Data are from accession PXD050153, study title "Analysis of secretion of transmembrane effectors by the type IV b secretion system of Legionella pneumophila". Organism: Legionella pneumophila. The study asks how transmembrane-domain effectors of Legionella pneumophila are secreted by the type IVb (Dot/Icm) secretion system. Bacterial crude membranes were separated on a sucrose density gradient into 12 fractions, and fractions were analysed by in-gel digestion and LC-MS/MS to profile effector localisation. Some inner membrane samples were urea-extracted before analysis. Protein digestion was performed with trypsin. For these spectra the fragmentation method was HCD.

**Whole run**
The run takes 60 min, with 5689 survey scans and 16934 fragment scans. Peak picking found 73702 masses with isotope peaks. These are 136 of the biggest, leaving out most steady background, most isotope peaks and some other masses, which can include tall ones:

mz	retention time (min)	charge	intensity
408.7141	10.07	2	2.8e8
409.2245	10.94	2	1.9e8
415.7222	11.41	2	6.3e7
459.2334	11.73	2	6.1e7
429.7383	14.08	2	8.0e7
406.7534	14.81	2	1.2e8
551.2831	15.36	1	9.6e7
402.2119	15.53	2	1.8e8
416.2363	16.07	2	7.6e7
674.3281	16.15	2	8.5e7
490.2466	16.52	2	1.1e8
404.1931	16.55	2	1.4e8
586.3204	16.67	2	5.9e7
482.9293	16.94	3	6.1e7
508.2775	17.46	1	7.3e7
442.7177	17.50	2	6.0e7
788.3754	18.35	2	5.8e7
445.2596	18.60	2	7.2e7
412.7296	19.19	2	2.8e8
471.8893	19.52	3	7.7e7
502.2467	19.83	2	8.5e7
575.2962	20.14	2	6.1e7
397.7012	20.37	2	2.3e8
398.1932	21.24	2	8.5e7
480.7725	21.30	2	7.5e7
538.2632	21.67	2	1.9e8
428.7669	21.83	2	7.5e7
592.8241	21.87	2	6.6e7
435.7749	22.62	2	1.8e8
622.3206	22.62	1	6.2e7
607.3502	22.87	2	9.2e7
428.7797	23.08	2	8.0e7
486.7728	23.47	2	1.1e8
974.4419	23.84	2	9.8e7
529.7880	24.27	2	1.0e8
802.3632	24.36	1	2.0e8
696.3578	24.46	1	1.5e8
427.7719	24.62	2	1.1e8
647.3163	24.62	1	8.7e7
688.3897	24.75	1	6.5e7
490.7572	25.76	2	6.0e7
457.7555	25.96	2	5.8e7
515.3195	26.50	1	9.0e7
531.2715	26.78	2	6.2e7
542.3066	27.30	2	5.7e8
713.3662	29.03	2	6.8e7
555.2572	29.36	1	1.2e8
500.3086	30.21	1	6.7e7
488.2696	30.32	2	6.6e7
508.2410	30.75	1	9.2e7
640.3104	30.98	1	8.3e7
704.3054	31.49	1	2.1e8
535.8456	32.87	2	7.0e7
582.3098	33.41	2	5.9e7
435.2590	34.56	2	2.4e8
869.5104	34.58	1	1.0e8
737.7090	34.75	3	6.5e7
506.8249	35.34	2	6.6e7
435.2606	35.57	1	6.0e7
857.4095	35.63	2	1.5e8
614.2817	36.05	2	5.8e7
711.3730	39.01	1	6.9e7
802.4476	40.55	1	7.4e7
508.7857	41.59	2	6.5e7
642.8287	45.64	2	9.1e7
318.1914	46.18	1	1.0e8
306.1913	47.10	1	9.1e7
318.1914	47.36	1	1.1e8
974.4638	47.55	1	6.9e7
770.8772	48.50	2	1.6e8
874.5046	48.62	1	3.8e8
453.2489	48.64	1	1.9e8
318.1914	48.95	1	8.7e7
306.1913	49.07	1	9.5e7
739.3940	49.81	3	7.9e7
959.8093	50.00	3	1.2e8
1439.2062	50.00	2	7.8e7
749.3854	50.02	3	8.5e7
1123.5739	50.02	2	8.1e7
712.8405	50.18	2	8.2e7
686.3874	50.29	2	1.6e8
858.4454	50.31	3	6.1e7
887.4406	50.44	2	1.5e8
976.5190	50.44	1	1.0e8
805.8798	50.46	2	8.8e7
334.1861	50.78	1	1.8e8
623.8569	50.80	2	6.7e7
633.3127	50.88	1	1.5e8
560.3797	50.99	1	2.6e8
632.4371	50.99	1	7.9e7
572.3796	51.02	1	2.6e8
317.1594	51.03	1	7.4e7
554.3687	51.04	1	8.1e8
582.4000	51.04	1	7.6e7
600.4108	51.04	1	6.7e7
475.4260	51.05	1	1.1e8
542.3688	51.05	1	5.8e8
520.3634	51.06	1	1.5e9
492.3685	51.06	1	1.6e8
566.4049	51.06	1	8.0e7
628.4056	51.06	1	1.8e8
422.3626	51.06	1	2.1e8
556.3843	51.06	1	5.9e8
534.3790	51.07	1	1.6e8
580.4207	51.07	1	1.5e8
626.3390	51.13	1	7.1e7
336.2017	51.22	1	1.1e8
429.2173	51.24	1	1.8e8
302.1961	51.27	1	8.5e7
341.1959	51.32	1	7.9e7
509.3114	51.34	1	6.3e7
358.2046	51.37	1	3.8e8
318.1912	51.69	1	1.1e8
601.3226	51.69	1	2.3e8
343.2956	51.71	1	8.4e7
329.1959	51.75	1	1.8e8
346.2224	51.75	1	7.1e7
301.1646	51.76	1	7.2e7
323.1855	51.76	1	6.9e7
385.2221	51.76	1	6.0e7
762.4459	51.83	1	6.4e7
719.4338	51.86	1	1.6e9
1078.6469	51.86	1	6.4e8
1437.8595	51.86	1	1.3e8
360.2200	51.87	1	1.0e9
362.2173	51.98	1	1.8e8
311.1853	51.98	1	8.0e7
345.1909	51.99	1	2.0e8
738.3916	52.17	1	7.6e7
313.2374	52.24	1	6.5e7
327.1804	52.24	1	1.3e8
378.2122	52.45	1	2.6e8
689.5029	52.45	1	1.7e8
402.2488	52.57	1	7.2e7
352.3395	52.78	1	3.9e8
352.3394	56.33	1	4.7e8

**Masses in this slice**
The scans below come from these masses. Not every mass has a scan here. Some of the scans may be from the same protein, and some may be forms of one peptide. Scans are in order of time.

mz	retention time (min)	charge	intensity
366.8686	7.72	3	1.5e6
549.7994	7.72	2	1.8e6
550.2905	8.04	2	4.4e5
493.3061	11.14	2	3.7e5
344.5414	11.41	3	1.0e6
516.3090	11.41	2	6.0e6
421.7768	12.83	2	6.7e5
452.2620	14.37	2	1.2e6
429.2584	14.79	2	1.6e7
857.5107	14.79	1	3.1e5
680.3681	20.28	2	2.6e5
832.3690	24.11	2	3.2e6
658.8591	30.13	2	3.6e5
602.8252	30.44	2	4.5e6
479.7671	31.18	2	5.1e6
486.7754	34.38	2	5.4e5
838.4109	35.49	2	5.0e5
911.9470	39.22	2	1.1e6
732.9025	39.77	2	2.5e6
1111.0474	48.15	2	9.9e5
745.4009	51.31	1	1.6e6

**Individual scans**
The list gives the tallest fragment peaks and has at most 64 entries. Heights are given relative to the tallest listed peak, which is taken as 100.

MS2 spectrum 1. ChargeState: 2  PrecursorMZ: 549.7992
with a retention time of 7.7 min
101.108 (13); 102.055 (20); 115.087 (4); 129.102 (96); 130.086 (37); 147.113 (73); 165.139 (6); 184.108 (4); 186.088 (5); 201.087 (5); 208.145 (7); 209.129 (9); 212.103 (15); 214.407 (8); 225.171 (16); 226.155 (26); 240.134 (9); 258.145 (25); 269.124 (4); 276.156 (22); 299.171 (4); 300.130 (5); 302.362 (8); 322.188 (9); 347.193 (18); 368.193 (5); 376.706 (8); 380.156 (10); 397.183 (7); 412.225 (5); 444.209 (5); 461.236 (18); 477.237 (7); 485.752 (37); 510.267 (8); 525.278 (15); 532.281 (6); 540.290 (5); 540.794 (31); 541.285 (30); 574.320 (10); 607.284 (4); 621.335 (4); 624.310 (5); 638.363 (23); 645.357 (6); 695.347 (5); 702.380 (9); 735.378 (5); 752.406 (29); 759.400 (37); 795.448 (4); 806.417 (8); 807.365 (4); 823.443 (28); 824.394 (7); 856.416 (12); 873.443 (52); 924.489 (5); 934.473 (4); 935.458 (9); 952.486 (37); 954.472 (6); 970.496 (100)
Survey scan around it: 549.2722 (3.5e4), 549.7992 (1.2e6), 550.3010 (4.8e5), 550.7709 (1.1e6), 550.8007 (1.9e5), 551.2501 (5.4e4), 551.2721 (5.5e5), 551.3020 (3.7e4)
Fragment matches:
a1	101.108
imm(E)	102.055
y1-18	129.102
y1-17	130.086
y1	147.113
internal-PN-28	184.108
internal-NA	186.088
internal-AE	201.087
b2-18	208.145
b2-17	209.129
internal-PN	212.103
b2	226.155
y2-18	258.145
internal-PNG	269.124
y2	276.156
internal-AIN	299.171
internal-NGGA	300.130
b3-18	322.188
y3	347.193
b8-17^2	368.193
b8^2	376.706
internal-PNGGA	397.183
b9^2	412.225
y4-17	444.209
y4	461.236
y10-17^2	477.237
y10^2	485.752
internal-PNGGAI	510.267
b6	525.278
p-18^2	540.794
p-17^2	541.285
y5	574.320
b7-17	621.335
b7	638.363
y6	645.357
y7	702.380
b8-17	735.378
b8	752.406
y8	759.400
a9	795.448
b9-17	806.417
b9	823.443
y9-17	856.416
y9	873.443
a10	924.489
b10-18	934.473
b10-17	935.458
b10	952.486
y10	970.496
Candidate: KPNGGAINAEK
Posterior probability: 0.99

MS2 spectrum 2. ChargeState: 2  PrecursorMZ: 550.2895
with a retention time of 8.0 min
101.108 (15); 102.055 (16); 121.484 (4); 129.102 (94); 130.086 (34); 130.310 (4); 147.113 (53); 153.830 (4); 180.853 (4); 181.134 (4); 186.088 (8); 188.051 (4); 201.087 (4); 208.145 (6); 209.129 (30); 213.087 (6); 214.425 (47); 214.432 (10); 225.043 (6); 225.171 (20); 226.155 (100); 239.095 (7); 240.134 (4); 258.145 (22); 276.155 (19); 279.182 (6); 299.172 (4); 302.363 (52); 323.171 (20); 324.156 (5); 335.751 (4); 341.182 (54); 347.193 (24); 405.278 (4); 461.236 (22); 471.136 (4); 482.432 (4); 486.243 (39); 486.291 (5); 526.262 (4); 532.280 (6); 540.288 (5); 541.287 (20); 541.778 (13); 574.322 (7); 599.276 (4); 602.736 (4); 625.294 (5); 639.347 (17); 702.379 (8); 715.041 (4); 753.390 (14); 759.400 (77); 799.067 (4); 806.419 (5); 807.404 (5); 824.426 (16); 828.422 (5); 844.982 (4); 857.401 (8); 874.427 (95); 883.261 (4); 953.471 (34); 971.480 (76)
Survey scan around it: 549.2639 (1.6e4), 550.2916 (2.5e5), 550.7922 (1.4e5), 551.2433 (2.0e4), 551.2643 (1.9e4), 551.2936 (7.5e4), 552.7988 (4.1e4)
Relative to scan 1, this peptide measures about 0.98 Da heavier. Shared peaks include scan 1's b2, y1, y2, y3, y4, y5, y7 and y8. Shifted by that mass: scan 1's b6 to 526.262, b7 to 639.347, b8 to 753.390, b9 to 824.426, b10 to 953.471.
Fragment matches:
a1	101.108
imm(E)	102.055
y1-18	129.102
y1-17	130.086
y1	147.113
internal-NA	186.088
internal-AE	201.087
b2-18	208.145
b2-17	209.129
internal-PN[Deamidated]	213.087
b2	226.155
y2-18	258.145
y2	276.155
internal-AIN	299.172
b3-18	323.171
b3-17	324.156
b3	341.182
y3	347.193
y4	461.236
y10^2	486.243
b6	526.262
p-18^2	541.287
p-17^2	541.778
y5	574.322
b7	639.347
y7	702.379
b8	753.390
y8	759.400
b9-18	806.419
b9-17	807.404
b9	824.426
y9-17	857.401
y9	874.427
b10	953.471
y10	971.480
Candidate: KPN[Deamidated]GGAINAEK
Posterior probability: 0.99

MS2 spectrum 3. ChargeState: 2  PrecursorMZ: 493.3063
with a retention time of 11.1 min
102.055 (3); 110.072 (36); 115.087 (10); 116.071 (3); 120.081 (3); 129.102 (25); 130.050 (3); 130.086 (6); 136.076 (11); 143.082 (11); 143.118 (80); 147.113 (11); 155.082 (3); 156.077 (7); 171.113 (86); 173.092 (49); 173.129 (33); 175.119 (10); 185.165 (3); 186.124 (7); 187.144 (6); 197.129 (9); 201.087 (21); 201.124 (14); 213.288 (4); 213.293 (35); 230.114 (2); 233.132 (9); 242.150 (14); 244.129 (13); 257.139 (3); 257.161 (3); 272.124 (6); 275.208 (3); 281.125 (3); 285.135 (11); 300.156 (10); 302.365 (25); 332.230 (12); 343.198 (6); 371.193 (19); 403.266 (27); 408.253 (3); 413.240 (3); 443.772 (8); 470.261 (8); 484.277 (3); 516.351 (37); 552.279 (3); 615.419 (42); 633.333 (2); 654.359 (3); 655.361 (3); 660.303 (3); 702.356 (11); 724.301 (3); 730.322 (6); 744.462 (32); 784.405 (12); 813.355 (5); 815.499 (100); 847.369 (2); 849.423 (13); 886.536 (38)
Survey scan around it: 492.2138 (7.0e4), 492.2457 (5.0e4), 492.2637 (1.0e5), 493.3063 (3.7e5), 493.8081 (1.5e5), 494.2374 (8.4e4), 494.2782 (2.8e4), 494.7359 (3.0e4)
Fragment matches:
imm(E)	102.055
internal-AA-28	115.087
y1-18	129.102
y1-17	130.086
internal-AA	143.082
a2	143.118
y1	147.113
b2	171.113
internal-AE-28	173.092
internal-GK	186.124
internal-AE	201.087
b3	242.150
internal-AGK	257.161
internal-AAE	272.124
y2	275.208
internal-AEV	300.156
y3	332.230
a4	343.198
b4	371.193
y4	403.266
y8^2	408.253
internal-AEVI	413.240
y9^2	443.772
b5	470.261
y5	516.351
y6	615.419
y7	744.462
y8	815.499
y9	886.536
Candidate: VAAEVIAGKK
Posterior probability: 0.99

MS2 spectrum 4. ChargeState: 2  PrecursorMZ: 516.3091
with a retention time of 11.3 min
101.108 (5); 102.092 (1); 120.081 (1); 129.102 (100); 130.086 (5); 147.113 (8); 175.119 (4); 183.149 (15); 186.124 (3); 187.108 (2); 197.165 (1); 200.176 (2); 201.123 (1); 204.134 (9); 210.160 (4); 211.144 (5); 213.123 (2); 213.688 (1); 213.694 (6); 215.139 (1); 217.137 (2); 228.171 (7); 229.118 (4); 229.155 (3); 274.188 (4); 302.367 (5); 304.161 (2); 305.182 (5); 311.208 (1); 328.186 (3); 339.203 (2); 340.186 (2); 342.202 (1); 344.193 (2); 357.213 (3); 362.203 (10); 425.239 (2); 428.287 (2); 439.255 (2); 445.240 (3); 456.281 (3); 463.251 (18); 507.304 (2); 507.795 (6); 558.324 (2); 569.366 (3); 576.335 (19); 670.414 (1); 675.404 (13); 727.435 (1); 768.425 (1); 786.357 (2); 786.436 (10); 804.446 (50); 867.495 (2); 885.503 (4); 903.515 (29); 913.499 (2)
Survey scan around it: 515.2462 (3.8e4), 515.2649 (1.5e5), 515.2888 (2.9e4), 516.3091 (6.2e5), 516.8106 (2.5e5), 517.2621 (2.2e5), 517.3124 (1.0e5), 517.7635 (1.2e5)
Fragment matches:
a1	101.108
y1-18	129.102
y1-17	130.086
y1	147.113
y2-18	186.124
y2-17	187.108
a2	200.176
internal-VE-28	201.123
y2	204.134
b2-18	210.160
b2-17	211.144
internal-IT	215.139
b2	228.171
internal-VE	229.118
y3	305.182
internal-VEV	328.186
b3-18	339.203
b3-17	340.186
internal-EVI	342.202
y4-18	344.193
b3	357.213
y4	362.203
a4	428.287
b4-17	439.255
y5-18	445.240
b4	456.281
y5	463.251
p-18^2	507.304
p-17^2	507.795
y6-18	558.324
b5	569.366
y6	576.335
b6	670.414
y7	675.404
b7	727.435
y8-18	786.436
y8	804.446
b9-18	867.495
b9	885.503
y9	903.515
Candidate: KVEVITGTGK
Posterior probability: 0.99

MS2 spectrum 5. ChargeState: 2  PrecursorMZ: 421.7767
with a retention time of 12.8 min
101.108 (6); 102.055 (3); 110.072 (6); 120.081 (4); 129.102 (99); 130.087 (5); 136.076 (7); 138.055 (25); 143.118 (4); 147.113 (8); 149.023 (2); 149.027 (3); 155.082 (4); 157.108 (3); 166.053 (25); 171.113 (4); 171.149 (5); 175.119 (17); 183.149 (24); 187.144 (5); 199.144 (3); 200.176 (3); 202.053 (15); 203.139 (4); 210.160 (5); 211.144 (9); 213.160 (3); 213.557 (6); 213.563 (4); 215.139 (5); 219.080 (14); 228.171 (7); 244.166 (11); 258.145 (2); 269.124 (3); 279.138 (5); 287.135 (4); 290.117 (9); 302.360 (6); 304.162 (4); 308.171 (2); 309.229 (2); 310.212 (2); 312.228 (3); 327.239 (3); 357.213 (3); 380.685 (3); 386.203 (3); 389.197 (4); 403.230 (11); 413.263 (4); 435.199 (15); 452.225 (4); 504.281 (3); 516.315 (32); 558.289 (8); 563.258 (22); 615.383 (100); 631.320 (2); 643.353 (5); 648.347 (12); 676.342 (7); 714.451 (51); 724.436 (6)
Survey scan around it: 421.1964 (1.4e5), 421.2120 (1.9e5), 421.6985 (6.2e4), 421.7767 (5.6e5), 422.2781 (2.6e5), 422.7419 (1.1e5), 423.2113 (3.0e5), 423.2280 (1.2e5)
Fragment matches:
a1	101.108
imm(E)	102.055
y1-18	157.108
y1	175.119
a2	200.176
b2-18	210.160
b2-17	211.144
b2	228.171
y2-17	287.135
y2	304.162
b3-18	309.229
b3-17	310.212
internal-VVL	312.228
b3	327.239
y3-17	386.203
y3	403.230
p-17^2	413.263
y4	516.315
y5	615.383
y6	714.451
Candidate: KVVLVER
Posterior probability: 0.99

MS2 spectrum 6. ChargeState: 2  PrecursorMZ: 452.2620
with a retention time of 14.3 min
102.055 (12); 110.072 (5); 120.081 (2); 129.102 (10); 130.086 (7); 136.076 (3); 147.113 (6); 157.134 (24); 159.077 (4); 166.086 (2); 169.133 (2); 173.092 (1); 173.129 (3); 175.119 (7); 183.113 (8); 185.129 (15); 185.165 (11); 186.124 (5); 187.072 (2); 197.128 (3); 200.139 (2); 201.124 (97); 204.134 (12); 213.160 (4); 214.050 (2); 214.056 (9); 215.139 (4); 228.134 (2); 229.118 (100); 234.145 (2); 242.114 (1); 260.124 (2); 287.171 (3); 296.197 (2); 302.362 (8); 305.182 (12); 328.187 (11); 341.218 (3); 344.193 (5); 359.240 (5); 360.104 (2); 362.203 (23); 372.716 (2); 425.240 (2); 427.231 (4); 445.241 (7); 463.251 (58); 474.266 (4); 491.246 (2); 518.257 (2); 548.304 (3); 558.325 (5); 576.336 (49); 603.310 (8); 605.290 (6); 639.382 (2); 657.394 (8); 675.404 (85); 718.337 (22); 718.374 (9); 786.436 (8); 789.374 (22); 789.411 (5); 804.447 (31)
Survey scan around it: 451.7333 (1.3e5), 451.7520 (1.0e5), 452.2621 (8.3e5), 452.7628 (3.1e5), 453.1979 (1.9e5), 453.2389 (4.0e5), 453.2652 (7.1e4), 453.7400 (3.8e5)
Against scan 4, the neutral mass is about 128.09 Da lighter. Recurring here: scan 4's y1, y2, y3, y4, y5, y6, y7 and y8. Shifted by that mass: that scan's b3 to 229.118 (b2 here), b4 to 328.187 (b3 here).
Fragment matches:
imm(E)	102.055
y1-18	129.102
y1-17	130.086
y1	147.113
internal-TG	159.077
y4-17^2	173.092
internal-VI-28	185.165
y2-18	186.124
internal-IT-18	197.128
a2	201.124
y2	204.134
internal-VI	213.160
internal-IT	215.139
b2	229.118
internal-TGT-18	242.114
internal-TGT	260.124
y3-18	287.171
y3	305.182
b3	328.187
y4-18	344.193
y4	362.203
y5-18	445.241
y5	463.251
y6-18	558.325
y6	576.336
y7-18	657.394
y7	675.404
y8-18	786.436
y8	804.447
Candidate: VEVITGTGK
Posterior probability: 0.99

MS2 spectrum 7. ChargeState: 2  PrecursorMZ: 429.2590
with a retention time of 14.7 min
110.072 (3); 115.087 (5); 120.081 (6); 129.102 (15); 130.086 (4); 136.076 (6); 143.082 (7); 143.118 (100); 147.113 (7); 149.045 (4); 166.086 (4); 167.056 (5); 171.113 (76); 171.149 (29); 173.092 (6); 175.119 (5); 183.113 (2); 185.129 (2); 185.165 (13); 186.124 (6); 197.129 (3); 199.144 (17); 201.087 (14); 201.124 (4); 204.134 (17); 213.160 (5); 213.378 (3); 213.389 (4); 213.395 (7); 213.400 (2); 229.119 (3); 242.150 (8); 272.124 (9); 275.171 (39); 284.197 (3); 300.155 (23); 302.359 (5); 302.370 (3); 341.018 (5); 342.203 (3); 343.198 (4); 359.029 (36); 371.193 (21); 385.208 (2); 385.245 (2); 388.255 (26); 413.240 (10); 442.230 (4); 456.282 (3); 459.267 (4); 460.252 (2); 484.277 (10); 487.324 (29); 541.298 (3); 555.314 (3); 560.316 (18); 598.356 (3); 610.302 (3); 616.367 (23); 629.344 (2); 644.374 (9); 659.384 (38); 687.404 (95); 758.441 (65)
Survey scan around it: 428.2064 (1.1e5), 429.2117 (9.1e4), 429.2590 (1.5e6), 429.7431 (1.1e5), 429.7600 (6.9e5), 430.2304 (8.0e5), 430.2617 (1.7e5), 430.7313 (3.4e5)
Compared with scan 3, the neutral mass is about 128.09 Da lighter. Recurring here: that scan's b2, b3, b4 and y1. Shifted by that mass: scan 3's y3 to 204.134 (y2 here), y4 to 275.171 (y3 here), y5 to 388.255 (y4 here), y6 to 487.324 (y5 here), y7 to 616.367 (y6 here).
Fragment matches:
internal-AA-28	115.087
y1-18	129.102
y1-17	130.086
internal-AA	143.082
a2	143.118
y1	147.113
b2	171.113
internal-AE-28	173.092
internal-IA	185.129
internal-VI-28	185.165
y2-18	186.124
internal-AE	201.087
internal-EV-28	201.124
y2	204.134
internal-VI	213.160
internal-EV	229.119
b3	242.150
internal-AAE	272.124
y3	275.171
internal-VIA	284.197
internal-AEV	300.155
internal-EVI	342.203
a4	343.198
b4	371.193
y4	388.255
internal-AEVI	413.240
y5	487.324
y6-18	598.356
y6	616.367
y7	687.404
y8	758.441
Candidate: VAAEVIAGK
Posterior probability: 0.99

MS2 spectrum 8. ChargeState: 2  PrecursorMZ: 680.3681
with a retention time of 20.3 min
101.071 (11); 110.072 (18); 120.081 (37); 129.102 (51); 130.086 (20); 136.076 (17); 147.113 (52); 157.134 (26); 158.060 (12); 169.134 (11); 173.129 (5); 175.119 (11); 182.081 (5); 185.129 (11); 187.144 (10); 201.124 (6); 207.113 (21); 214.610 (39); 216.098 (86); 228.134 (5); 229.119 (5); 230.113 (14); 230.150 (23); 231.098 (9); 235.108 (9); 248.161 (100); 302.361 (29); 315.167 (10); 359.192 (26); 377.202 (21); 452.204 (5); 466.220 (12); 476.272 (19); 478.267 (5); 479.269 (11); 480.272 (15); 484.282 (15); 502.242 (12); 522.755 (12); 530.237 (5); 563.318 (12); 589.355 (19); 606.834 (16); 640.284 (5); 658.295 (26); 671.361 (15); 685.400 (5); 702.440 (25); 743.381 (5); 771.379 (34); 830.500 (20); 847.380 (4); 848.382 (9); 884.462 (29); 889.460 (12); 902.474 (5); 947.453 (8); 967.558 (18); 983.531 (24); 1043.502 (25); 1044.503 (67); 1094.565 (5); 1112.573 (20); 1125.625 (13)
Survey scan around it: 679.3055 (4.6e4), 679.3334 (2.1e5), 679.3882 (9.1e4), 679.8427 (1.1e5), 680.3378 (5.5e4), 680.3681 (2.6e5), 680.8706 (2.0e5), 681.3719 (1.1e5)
Fragment matches:
imm(Q)	101.071
imm(H)	110.072
imm(F)	120.081
y1-18	129.102
y1-17	130.086
y1	147.113
internal-VE-28	201.124
a2	207.113
internal-VE	229.119
y2-18	230.150
internal-ET	231.098
b2	235.108
y2	248.161
y3-18	359.192
y3	377.202
y4	476.272
y8^2	484.282
a5	502.242
b5	530.237
y10^2	563.318
y5	589.355
y11^2	606.834
b6-18	640.284
b6	658.295
p-18^2	671.361
y6	702.440
a7	743.381
b7	771.379
y7	830.500
b8	884.462
y8	967.558
b9	983.531
b10-18	1094.565
b10	1112.573
y10	1125.625
Candidate: FSGTHQIIVETK
Posterior probability: 0.50
Other possibilities: FSGTHQILVETK (prob. 0.50)
I/L variants: identical fragment masses.

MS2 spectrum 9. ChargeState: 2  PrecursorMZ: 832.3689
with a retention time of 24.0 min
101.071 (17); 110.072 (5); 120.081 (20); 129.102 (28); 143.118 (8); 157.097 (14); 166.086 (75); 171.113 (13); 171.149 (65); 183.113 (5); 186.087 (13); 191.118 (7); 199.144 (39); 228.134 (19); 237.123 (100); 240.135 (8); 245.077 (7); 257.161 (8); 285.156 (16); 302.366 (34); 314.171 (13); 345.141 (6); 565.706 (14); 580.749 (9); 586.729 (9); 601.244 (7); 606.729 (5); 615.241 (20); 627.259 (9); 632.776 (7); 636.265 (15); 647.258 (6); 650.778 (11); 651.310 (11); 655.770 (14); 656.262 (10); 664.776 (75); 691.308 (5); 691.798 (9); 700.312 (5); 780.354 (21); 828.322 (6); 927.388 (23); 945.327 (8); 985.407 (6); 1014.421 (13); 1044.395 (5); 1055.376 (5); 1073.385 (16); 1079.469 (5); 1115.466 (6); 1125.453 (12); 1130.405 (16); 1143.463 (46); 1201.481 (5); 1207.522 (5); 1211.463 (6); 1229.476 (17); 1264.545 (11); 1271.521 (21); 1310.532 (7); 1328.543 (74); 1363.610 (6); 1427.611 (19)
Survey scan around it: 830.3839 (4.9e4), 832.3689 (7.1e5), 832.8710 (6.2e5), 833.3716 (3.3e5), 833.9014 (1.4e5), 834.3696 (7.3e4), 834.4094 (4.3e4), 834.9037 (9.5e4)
Fragment matches:
imm(Q)	101.071
imm(H)	110.072
imm(F)	120.081
internal-GV-28	129.102
internal-VA-28	143.118
internal-GV	157.097
y1	166.086
internal-VA	171.113
a2	171.149
internal-QG	186.087
b2	199.144
internal-GVA	228.134
y2	237.123
internal-DE	245.077
internal-QGV	285.156
b3	314.171
internal-SEQ	345.141
b11-18^2	627.259
b11^2	636.265
b6	651.310
b12-18^2	655.770
b12-17^2	656.262
b12^2	664.776
b7	780.354
b8	927.388
b9	1014.421
b10-64	1079.469
a10	1115.466
b10-18	1125.453
b10	1143.463
b11-64	1207.522
b12-64	1264.545
b11	1271.521
b12-18	1310.532
b12	1328.543
b13-64	1363.610
b13	1427.611
Candidate: VVDEAHEM[Oxidation]SEQGVAF
Posterior probability: 0.99

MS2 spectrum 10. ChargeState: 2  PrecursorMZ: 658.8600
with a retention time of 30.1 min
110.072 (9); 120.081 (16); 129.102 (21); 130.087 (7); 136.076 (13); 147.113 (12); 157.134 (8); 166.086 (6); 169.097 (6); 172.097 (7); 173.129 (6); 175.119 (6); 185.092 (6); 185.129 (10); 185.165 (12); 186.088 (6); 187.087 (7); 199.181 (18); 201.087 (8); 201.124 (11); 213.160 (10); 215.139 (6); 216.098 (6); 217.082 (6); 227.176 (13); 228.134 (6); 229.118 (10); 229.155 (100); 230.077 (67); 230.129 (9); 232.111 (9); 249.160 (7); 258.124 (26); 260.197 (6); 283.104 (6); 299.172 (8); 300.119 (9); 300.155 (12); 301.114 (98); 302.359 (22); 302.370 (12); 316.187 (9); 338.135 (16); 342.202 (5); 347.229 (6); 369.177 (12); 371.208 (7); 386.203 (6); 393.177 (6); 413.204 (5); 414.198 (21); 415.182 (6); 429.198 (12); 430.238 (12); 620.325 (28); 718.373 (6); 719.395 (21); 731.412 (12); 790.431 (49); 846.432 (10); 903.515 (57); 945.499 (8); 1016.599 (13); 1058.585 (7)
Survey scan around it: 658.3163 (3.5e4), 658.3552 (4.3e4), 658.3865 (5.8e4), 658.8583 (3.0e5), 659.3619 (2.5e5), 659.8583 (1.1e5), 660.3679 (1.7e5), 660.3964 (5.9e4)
Fragment matches:
y1-18	129.102
y1-17	130.087
y1	147.113
internal-AVG	228.134
b2	230.077
y2	260.197
b3-18	283.104
internal-NAI	299.172
b3	301.114
y3	347.229
a4	386.203
b4	414.198
y6	620.325
y7	719.395
y8	790.431
y9	903.515
y10	1016.599
Candidate: DNAIIAVGSESIK
Posterior probability: 0.99

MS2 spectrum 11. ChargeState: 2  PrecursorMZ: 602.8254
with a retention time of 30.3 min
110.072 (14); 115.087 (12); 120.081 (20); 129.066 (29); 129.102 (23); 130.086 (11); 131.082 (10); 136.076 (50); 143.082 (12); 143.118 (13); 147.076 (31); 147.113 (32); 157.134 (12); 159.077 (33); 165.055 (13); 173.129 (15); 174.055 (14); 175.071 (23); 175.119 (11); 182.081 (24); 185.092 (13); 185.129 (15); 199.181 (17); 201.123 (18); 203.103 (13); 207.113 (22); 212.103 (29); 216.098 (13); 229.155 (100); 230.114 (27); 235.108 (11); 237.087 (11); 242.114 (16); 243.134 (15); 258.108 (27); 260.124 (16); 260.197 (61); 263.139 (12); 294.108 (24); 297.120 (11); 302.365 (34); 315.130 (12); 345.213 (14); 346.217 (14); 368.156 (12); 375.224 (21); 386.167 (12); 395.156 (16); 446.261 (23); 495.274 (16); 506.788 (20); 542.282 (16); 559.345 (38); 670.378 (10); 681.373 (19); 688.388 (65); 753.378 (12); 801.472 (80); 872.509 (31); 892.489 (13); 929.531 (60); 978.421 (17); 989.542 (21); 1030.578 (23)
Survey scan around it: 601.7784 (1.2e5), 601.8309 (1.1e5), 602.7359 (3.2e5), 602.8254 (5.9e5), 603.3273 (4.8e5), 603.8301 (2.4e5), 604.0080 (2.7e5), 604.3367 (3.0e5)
Fragment matches:
y1-18	129.102
y1-17	130.086
a2	147.076
y1	147.113
b2	175.071
internal-TGA-18	212.103
internal-TGA	230.114
b3-18	258.108
y2	260.197
b4-18	315.130
y3	375.224
b5-18	386.167
y4	446.261
y10-18^2	506.788
y5	559.345
y6-18	670.378
y6	688.388
y7	801.472
y8	872.509
y9	929.531
y10	1030.578
Candidate: SSTGALELADIK
Posterior probability: 0.99

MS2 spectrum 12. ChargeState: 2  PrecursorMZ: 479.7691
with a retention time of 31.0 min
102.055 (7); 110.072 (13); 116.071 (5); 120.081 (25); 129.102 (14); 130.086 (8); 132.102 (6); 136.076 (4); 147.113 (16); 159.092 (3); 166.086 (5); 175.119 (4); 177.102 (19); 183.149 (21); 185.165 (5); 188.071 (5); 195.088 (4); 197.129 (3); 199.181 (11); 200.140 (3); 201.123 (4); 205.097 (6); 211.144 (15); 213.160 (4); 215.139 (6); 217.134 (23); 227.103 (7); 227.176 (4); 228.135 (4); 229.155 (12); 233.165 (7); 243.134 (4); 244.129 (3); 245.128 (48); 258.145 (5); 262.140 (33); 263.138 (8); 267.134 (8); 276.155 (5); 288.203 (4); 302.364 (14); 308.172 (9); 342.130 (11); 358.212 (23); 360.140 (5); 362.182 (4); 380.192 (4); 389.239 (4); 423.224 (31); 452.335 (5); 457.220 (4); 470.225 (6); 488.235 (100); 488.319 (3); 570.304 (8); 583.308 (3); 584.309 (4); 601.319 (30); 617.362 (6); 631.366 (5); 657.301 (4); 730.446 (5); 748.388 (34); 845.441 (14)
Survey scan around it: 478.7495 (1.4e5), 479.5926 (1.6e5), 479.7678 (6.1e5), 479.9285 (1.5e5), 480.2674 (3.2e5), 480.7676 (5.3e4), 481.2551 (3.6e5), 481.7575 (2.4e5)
Fragment matches:
imm(E)	102.055
imm(F)	120.081
y1-18	129.102
y1-17	130.086
y1	147.113
a2	183.149
b2	211.144
internal-PF-28	217.134
internal-PE	227.103
y2-18	244.129
internal-PF	245.128
y2	262.140
internal-PED	342.130
b3	358.212
y7^2	423.224
y4-18	470.225
y4	488.235
y5-18	583.308
internal-PFIPE	584.309
y5	601.319
y6	748.388
y7	845.441
Candidate: LPFIPEDK
Posterior probability: 0.90
Probable co-eluting peptide: AGVIELVTR, charge 2, m/z 479.29; its peaks: y1 175.119, b3 228.135, y4 488.319, y5 617.362, y6 730.446

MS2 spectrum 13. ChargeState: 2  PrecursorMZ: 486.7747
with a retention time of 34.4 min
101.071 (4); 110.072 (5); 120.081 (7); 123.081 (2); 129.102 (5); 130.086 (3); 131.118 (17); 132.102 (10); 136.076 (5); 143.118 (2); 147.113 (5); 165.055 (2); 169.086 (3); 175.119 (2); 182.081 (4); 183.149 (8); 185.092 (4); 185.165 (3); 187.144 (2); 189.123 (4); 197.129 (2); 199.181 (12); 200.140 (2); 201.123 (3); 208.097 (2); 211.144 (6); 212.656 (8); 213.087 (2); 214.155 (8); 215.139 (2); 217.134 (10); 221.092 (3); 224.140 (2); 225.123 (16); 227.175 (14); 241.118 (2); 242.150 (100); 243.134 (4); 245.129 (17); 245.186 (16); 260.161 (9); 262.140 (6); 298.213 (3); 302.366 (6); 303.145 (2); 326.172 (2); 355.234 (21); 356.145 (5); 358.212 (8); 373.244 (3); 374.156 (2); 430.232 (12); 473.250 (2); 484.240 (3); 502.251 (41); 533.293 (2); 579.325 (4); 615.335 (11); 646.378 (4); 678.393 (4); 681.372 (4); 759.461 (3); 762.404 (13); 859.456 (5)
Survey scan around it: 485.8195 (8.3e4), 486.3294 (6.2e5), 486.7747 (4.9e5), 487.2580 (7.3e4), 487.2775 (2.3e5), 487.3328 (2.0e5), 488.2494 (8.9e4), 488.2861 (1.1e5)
Relative to scan 12, this peptide measures about 14.01 Da heavier. Recurring here: that scan's b2, b3, y1 and y2. Shifted by that mass, divided by the ion's charge: that scan's y4 to 502.251, y5 to 615.335, y6 to 762.404, y7 to 859.456, y7^2 to 430.232.
Fragment matches:
imm(F)	120.081
y1-18	129.102
y1-17	130.086
y1	147.113
a2	183.149
b2	211.144
y2	262.140
internal-PE[Methyl]D	356.145
b3	358.212
y7^2	430.232
y4-18	484.240
y4	502.251
y5	615.335
y6	762.404
y7	859.456
Candidate: LPFIPE[Methyl]DK
Posterior probability: 0.85

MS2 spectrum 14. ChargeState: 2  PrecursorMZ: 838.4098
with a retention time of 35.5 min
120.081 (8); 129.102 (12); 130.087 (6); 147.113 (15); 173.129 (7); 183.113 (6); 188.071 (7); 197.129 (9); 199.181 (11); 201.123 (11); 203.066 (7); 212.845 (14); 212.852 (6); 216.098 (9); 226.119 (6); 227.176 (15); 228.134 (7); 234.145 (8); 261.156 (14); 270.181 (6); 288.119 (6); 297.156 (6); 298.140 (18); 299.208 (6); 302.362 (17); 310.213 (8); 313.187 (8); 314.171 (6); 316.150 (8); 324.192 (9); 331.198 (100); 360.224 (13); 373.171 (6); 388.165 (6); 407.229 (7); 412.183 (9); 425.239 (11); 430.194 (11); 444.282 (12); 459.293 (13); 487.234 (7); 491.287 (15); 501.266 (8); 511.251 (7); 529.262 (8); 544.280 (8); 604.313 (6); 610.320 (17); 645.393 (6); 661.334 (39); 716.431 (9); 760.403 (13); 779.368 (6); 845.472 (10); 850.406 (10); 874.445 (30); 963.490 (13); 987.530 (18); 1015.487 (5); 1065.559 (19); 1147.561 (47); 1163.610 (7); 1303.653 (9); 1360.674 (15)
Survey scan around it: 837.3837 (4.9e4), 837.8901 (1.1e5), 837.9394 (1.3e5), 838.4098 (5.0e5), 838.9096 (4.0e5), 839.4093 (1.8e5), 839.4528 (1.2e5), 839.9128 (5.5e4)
Fragment matches:
y1-18	129.102
y1-17	130.087
y1	147.113
internal-SL-28	173.129
internal-SL-18	183.113
internal-SL	201.123
b2	203.066
internal-LN	228.134
y2	234.145
b3-18	298.140
y3-18	313.187
y3-17	314.171
b3	316.150
y3	331.198
b4	373.171
internal-C[Carbamidomethyl]LN	388.165
b5-18	412.183
b5	430.194
y4	444.282
internal-VC[Carbamidomethyl]LN	487.234
a6	501.266
b6-18	511.251
b6	529.262
y5	604.313
y6	661.334
y7	760.403
y8	874.445
y9	987.530
b10	1015.487
y10	1147.561
y12	1303.653
y13	1360.674
Candidate: DSLGGVC[Carbamidomethyl]LNVGC[Carbamidomethyl]IPSK
Posterior probability: 0.99

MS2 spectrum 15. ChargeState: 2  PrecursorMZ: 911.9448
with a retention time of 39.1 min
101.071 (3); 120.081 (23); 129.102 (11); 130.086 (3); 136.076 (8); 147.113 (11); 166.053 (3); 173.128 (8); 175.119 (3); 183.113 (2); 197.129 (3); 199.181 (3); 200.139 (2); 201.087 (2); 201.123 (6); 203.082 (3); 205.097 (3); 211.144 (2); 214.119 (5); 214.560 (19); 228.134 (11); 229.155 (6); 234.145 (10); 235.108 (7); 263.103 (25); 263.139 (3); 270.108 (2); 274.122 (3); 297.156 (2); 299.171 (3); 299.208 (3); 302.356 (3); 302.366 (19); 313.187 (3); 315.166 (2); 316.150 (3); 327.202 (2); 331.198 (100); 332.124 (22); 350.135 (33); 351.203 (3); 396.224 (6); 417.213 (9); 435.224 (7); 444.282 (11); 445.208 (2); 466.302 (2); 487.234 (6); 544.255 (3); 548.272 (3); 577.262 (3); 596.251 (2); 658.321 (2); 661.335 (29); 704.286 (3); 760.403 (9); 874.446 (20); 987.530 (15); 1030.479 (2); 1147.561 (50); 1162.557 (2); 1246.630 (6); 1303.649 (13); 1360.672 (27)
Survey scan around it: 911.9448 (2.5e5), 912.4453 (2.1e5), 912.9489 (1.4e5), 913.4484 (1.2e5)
Relative to scan 14, the neutral mass is about 147.07 Da heavier. Shared peaks include that scan's y4, y6, y7, y8, y9, y10, y12 and y13. Moved by the same mass: scan 14's b2 to 350.135 (b3 here), b5 to 577.262 (b6 here), b10 to 1162.557 (b11 here).
Fragment matches:
imm(F)	120.081
y1-18	129.102
y1-17	130.086
y1	147.113
internal-SL-28	173.128
internal-SL-18	183.113
internal-LN-28	200.139
internal-SL	201.123
internal-IP	211.144
internal-NV	214.119
internal-LN	228.134
y2	234.145
a2	235.108
b2	263.103
internal-C[Carbamidomethyl]L	274.122
y3-18	313.187
internal-SLGG	315.166
internal-DSL	316.150
internal-LNV	327.202
y3	331.198
b3-18	332.124
b3	350.135
y4	444.282
b4-18	445.208
internal-VC[Carbamidomethyl]LN	487.234
b6	577.262
b7-18	658.321
y6	661.335
y7	760.403
y8	874.446
y9	987.530
y10	1147.561
b11	1162.557
y11	1246.630
y12	1303.649
y13	1360.672
Candidate: FDSLGGVC[Carbamidomethyl]LNVGC[Carbamidomethyl]IPSK
Posterior probability: 0.99

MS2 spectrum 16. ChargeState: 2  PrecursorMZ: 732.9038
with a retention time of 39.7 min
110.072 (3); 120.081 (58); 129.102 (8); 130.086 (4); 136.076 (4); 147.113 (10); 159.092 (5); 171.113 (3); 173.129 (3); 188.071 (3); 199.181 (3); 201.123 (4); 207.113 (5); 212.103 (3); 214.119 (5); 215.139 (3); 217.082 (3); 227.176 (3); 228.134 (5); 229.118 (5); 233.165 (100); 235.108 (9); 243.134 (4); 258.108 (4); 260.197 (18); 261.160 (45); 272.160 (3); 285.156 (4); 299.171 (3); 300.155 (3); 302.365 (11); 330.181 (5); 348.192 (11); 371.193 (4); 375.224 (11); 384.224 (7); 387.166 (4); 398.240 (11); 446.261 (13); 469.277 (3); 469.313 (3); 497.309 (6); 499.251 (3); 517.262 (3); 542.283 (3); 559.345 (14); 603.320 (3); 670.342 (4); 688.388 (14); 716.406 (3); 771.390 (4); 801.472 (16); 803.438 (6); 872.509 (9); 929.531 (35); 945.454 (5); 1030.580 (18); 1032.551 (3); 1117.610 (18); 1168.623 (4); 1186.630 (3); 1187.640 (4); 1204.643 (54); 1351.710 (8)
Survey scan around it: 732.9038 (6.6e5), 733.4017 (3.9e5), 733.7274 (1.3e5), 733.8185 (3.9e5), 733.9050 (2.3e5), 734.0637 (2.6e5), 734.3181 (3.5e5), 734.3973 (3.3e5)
Relative to scan 11, this peptide measures about 260.16 Da heavier. The peaks in common include scan 11's y3, y4, y5, y6, y7, y8, y9 and y10.
Fragment matches:
imm(F)	120.081
y1-18	129.102
y1-17	130.086
y1	147.113
internal-DI-28	201.123
internal-FS-28	207.113
internal-LE-28	215.139
internal-DI	229.118
a2	233.165
internal-FS	235.108
internal-LE	243.134
y2	260.197
b2	261.160
internal-LAD	300.155
b3-18	330.181
b3	348.192
internal-GALE	371.193
y3	375.224
y4	446.261
y5	559.345
y6	688.388
y7	801.472
y8	872.509
y9	929.531
y10	1030.580
y11	1117.610
y12-18	1186.630
y12-18 iso1	1187.640
y12	1204.643
y13	1351.710
Candidate: IFSSTGALELADIK
Posterior probability: 0.99

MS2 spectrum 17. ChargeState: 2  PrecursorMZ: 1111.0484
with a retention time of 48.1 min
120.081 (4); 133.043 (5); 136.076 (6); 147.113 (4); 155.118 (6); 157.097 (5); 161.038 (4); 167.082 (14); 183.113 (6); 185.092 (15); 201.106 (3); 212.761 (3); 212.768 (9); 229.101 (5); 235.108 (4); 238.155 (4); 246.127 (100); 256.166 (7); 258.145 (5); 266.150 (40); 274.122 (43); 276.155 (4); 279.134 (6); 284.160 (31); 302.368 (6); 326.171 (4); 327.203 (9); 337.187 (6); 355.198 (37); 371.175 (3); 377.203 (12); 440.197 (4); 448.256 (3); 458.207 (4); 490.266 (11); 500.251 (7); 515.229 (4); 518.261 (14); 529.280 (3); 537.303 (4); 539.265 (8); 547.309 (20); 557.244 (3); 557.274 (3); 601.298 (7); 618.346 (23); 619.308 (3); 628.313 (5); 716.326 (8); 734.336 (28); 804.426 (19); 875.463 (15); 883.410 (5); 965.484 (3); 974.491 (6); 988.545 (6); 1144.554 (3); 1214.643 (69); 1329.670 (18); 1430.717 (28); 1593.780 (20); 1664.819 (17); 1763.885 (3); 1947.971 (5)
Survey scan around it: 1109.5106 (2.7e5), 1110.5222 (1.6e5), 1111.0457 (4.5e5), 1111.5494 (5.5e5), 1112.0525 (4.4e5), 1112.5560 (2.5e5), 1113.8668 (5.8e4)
Fragment matches:
a1	133.043
imm(Y)	136.076
y1	147.113
internal-PS-28	157.097
internal-PS-18	167.082
internal-PS	185.092
internal-AY	235.108
a2	246.127
y2-18	258.145
internal-PSV-18	266.150
b2	274.122
y2	276.155
internal-PSV	284.160
internal-PSVA	355.198
b3	371.175
y3	377.203
b4-18	440.197
b4	458.207
internal-ELAW	500.251
internal-PSVAY	518.261
a5	529.280
b5-18	539.265
y5	547.309
b5	557.274
y6	618.346
internal-PSVAYT	619.308
b6	628.313
y7	804.426
y8	875.463
y18-18^2	965.484
y18^2	974.491
y9	988.545
y11	1214.643
y12	1329.670
y13	1430.717
y14	1593.780
y15	1664.819
y16	1763.885
y18	1947.971
Candidate: C[Carbamidomethyl]IPSVAYTDPELAWAGLTEK
Posterior probability: 0.99

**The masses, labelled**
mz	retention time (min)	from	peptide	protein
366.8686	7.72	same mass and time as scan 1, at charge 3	KPNGGAINAEK	lpdA
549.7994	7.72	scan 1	KPNGGAINAEK	lpdA
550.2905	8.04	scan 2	KPN[Deamidated]GGAINAEK	lpdA
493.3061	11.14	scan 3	VAAEVIAGKK	lpdA
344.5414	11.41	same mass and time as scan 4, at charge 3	KVEVITGTGK	lpdA
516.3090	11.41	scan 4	KVEVITGTGK	lpdA
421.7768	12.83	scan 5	KVVLVER	lpdA
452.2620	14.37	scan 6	VEVITGTGK	lpdA
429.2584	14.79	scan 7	VAAEVIAGK	lpdA
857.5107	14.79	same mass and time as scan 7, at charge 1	VAAEVIAGK	lpdA
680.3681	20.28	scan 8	FSGTHQIIVETK (I or L uncertain)	lpdA
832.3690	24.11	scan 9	VVDEAHEM[Oxidation]SEQGVAF	lpdA
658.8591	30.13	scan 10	DNAIIAVGSESIK	lpdA
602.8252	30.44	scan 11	SSTGALELADIK	lpdA
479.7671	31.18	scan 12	LPFIPEDK	lpdA
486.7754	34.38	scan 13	LPFIPE[Methyl]DK	lpdA
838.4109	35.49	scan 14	DSLGGVC[Carbamidomethyl]LNVGC[Carbamidomethyl]IPSK	lpdA
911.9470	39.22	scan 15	FDSLGGVC[Carbamidomethyl]LNVGC[Carbamidomethyl]IPSK	lpdA
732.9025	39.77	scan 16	IFSSTGALELADIK	lpdA
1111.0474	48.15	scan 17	C[Carbamidomethyl]IPSVAYTDPELAWAGLTEK	lpdA
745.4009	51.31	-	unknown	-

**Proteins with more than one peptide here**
- Scans 1, 2, 3, 4, 5, 6, 7, 8, 9, 10, 11, 12, 13, 14, 15, 16 and 17: 15 peptides of Dihydrolipoyl dehydrogenase (lpdA, Q5ZVD8). These scans cover residues 36-59, 67-81, 114-135, 144-164, 166-179, 279-289, 335-344 and 351-370 of its 479 residues.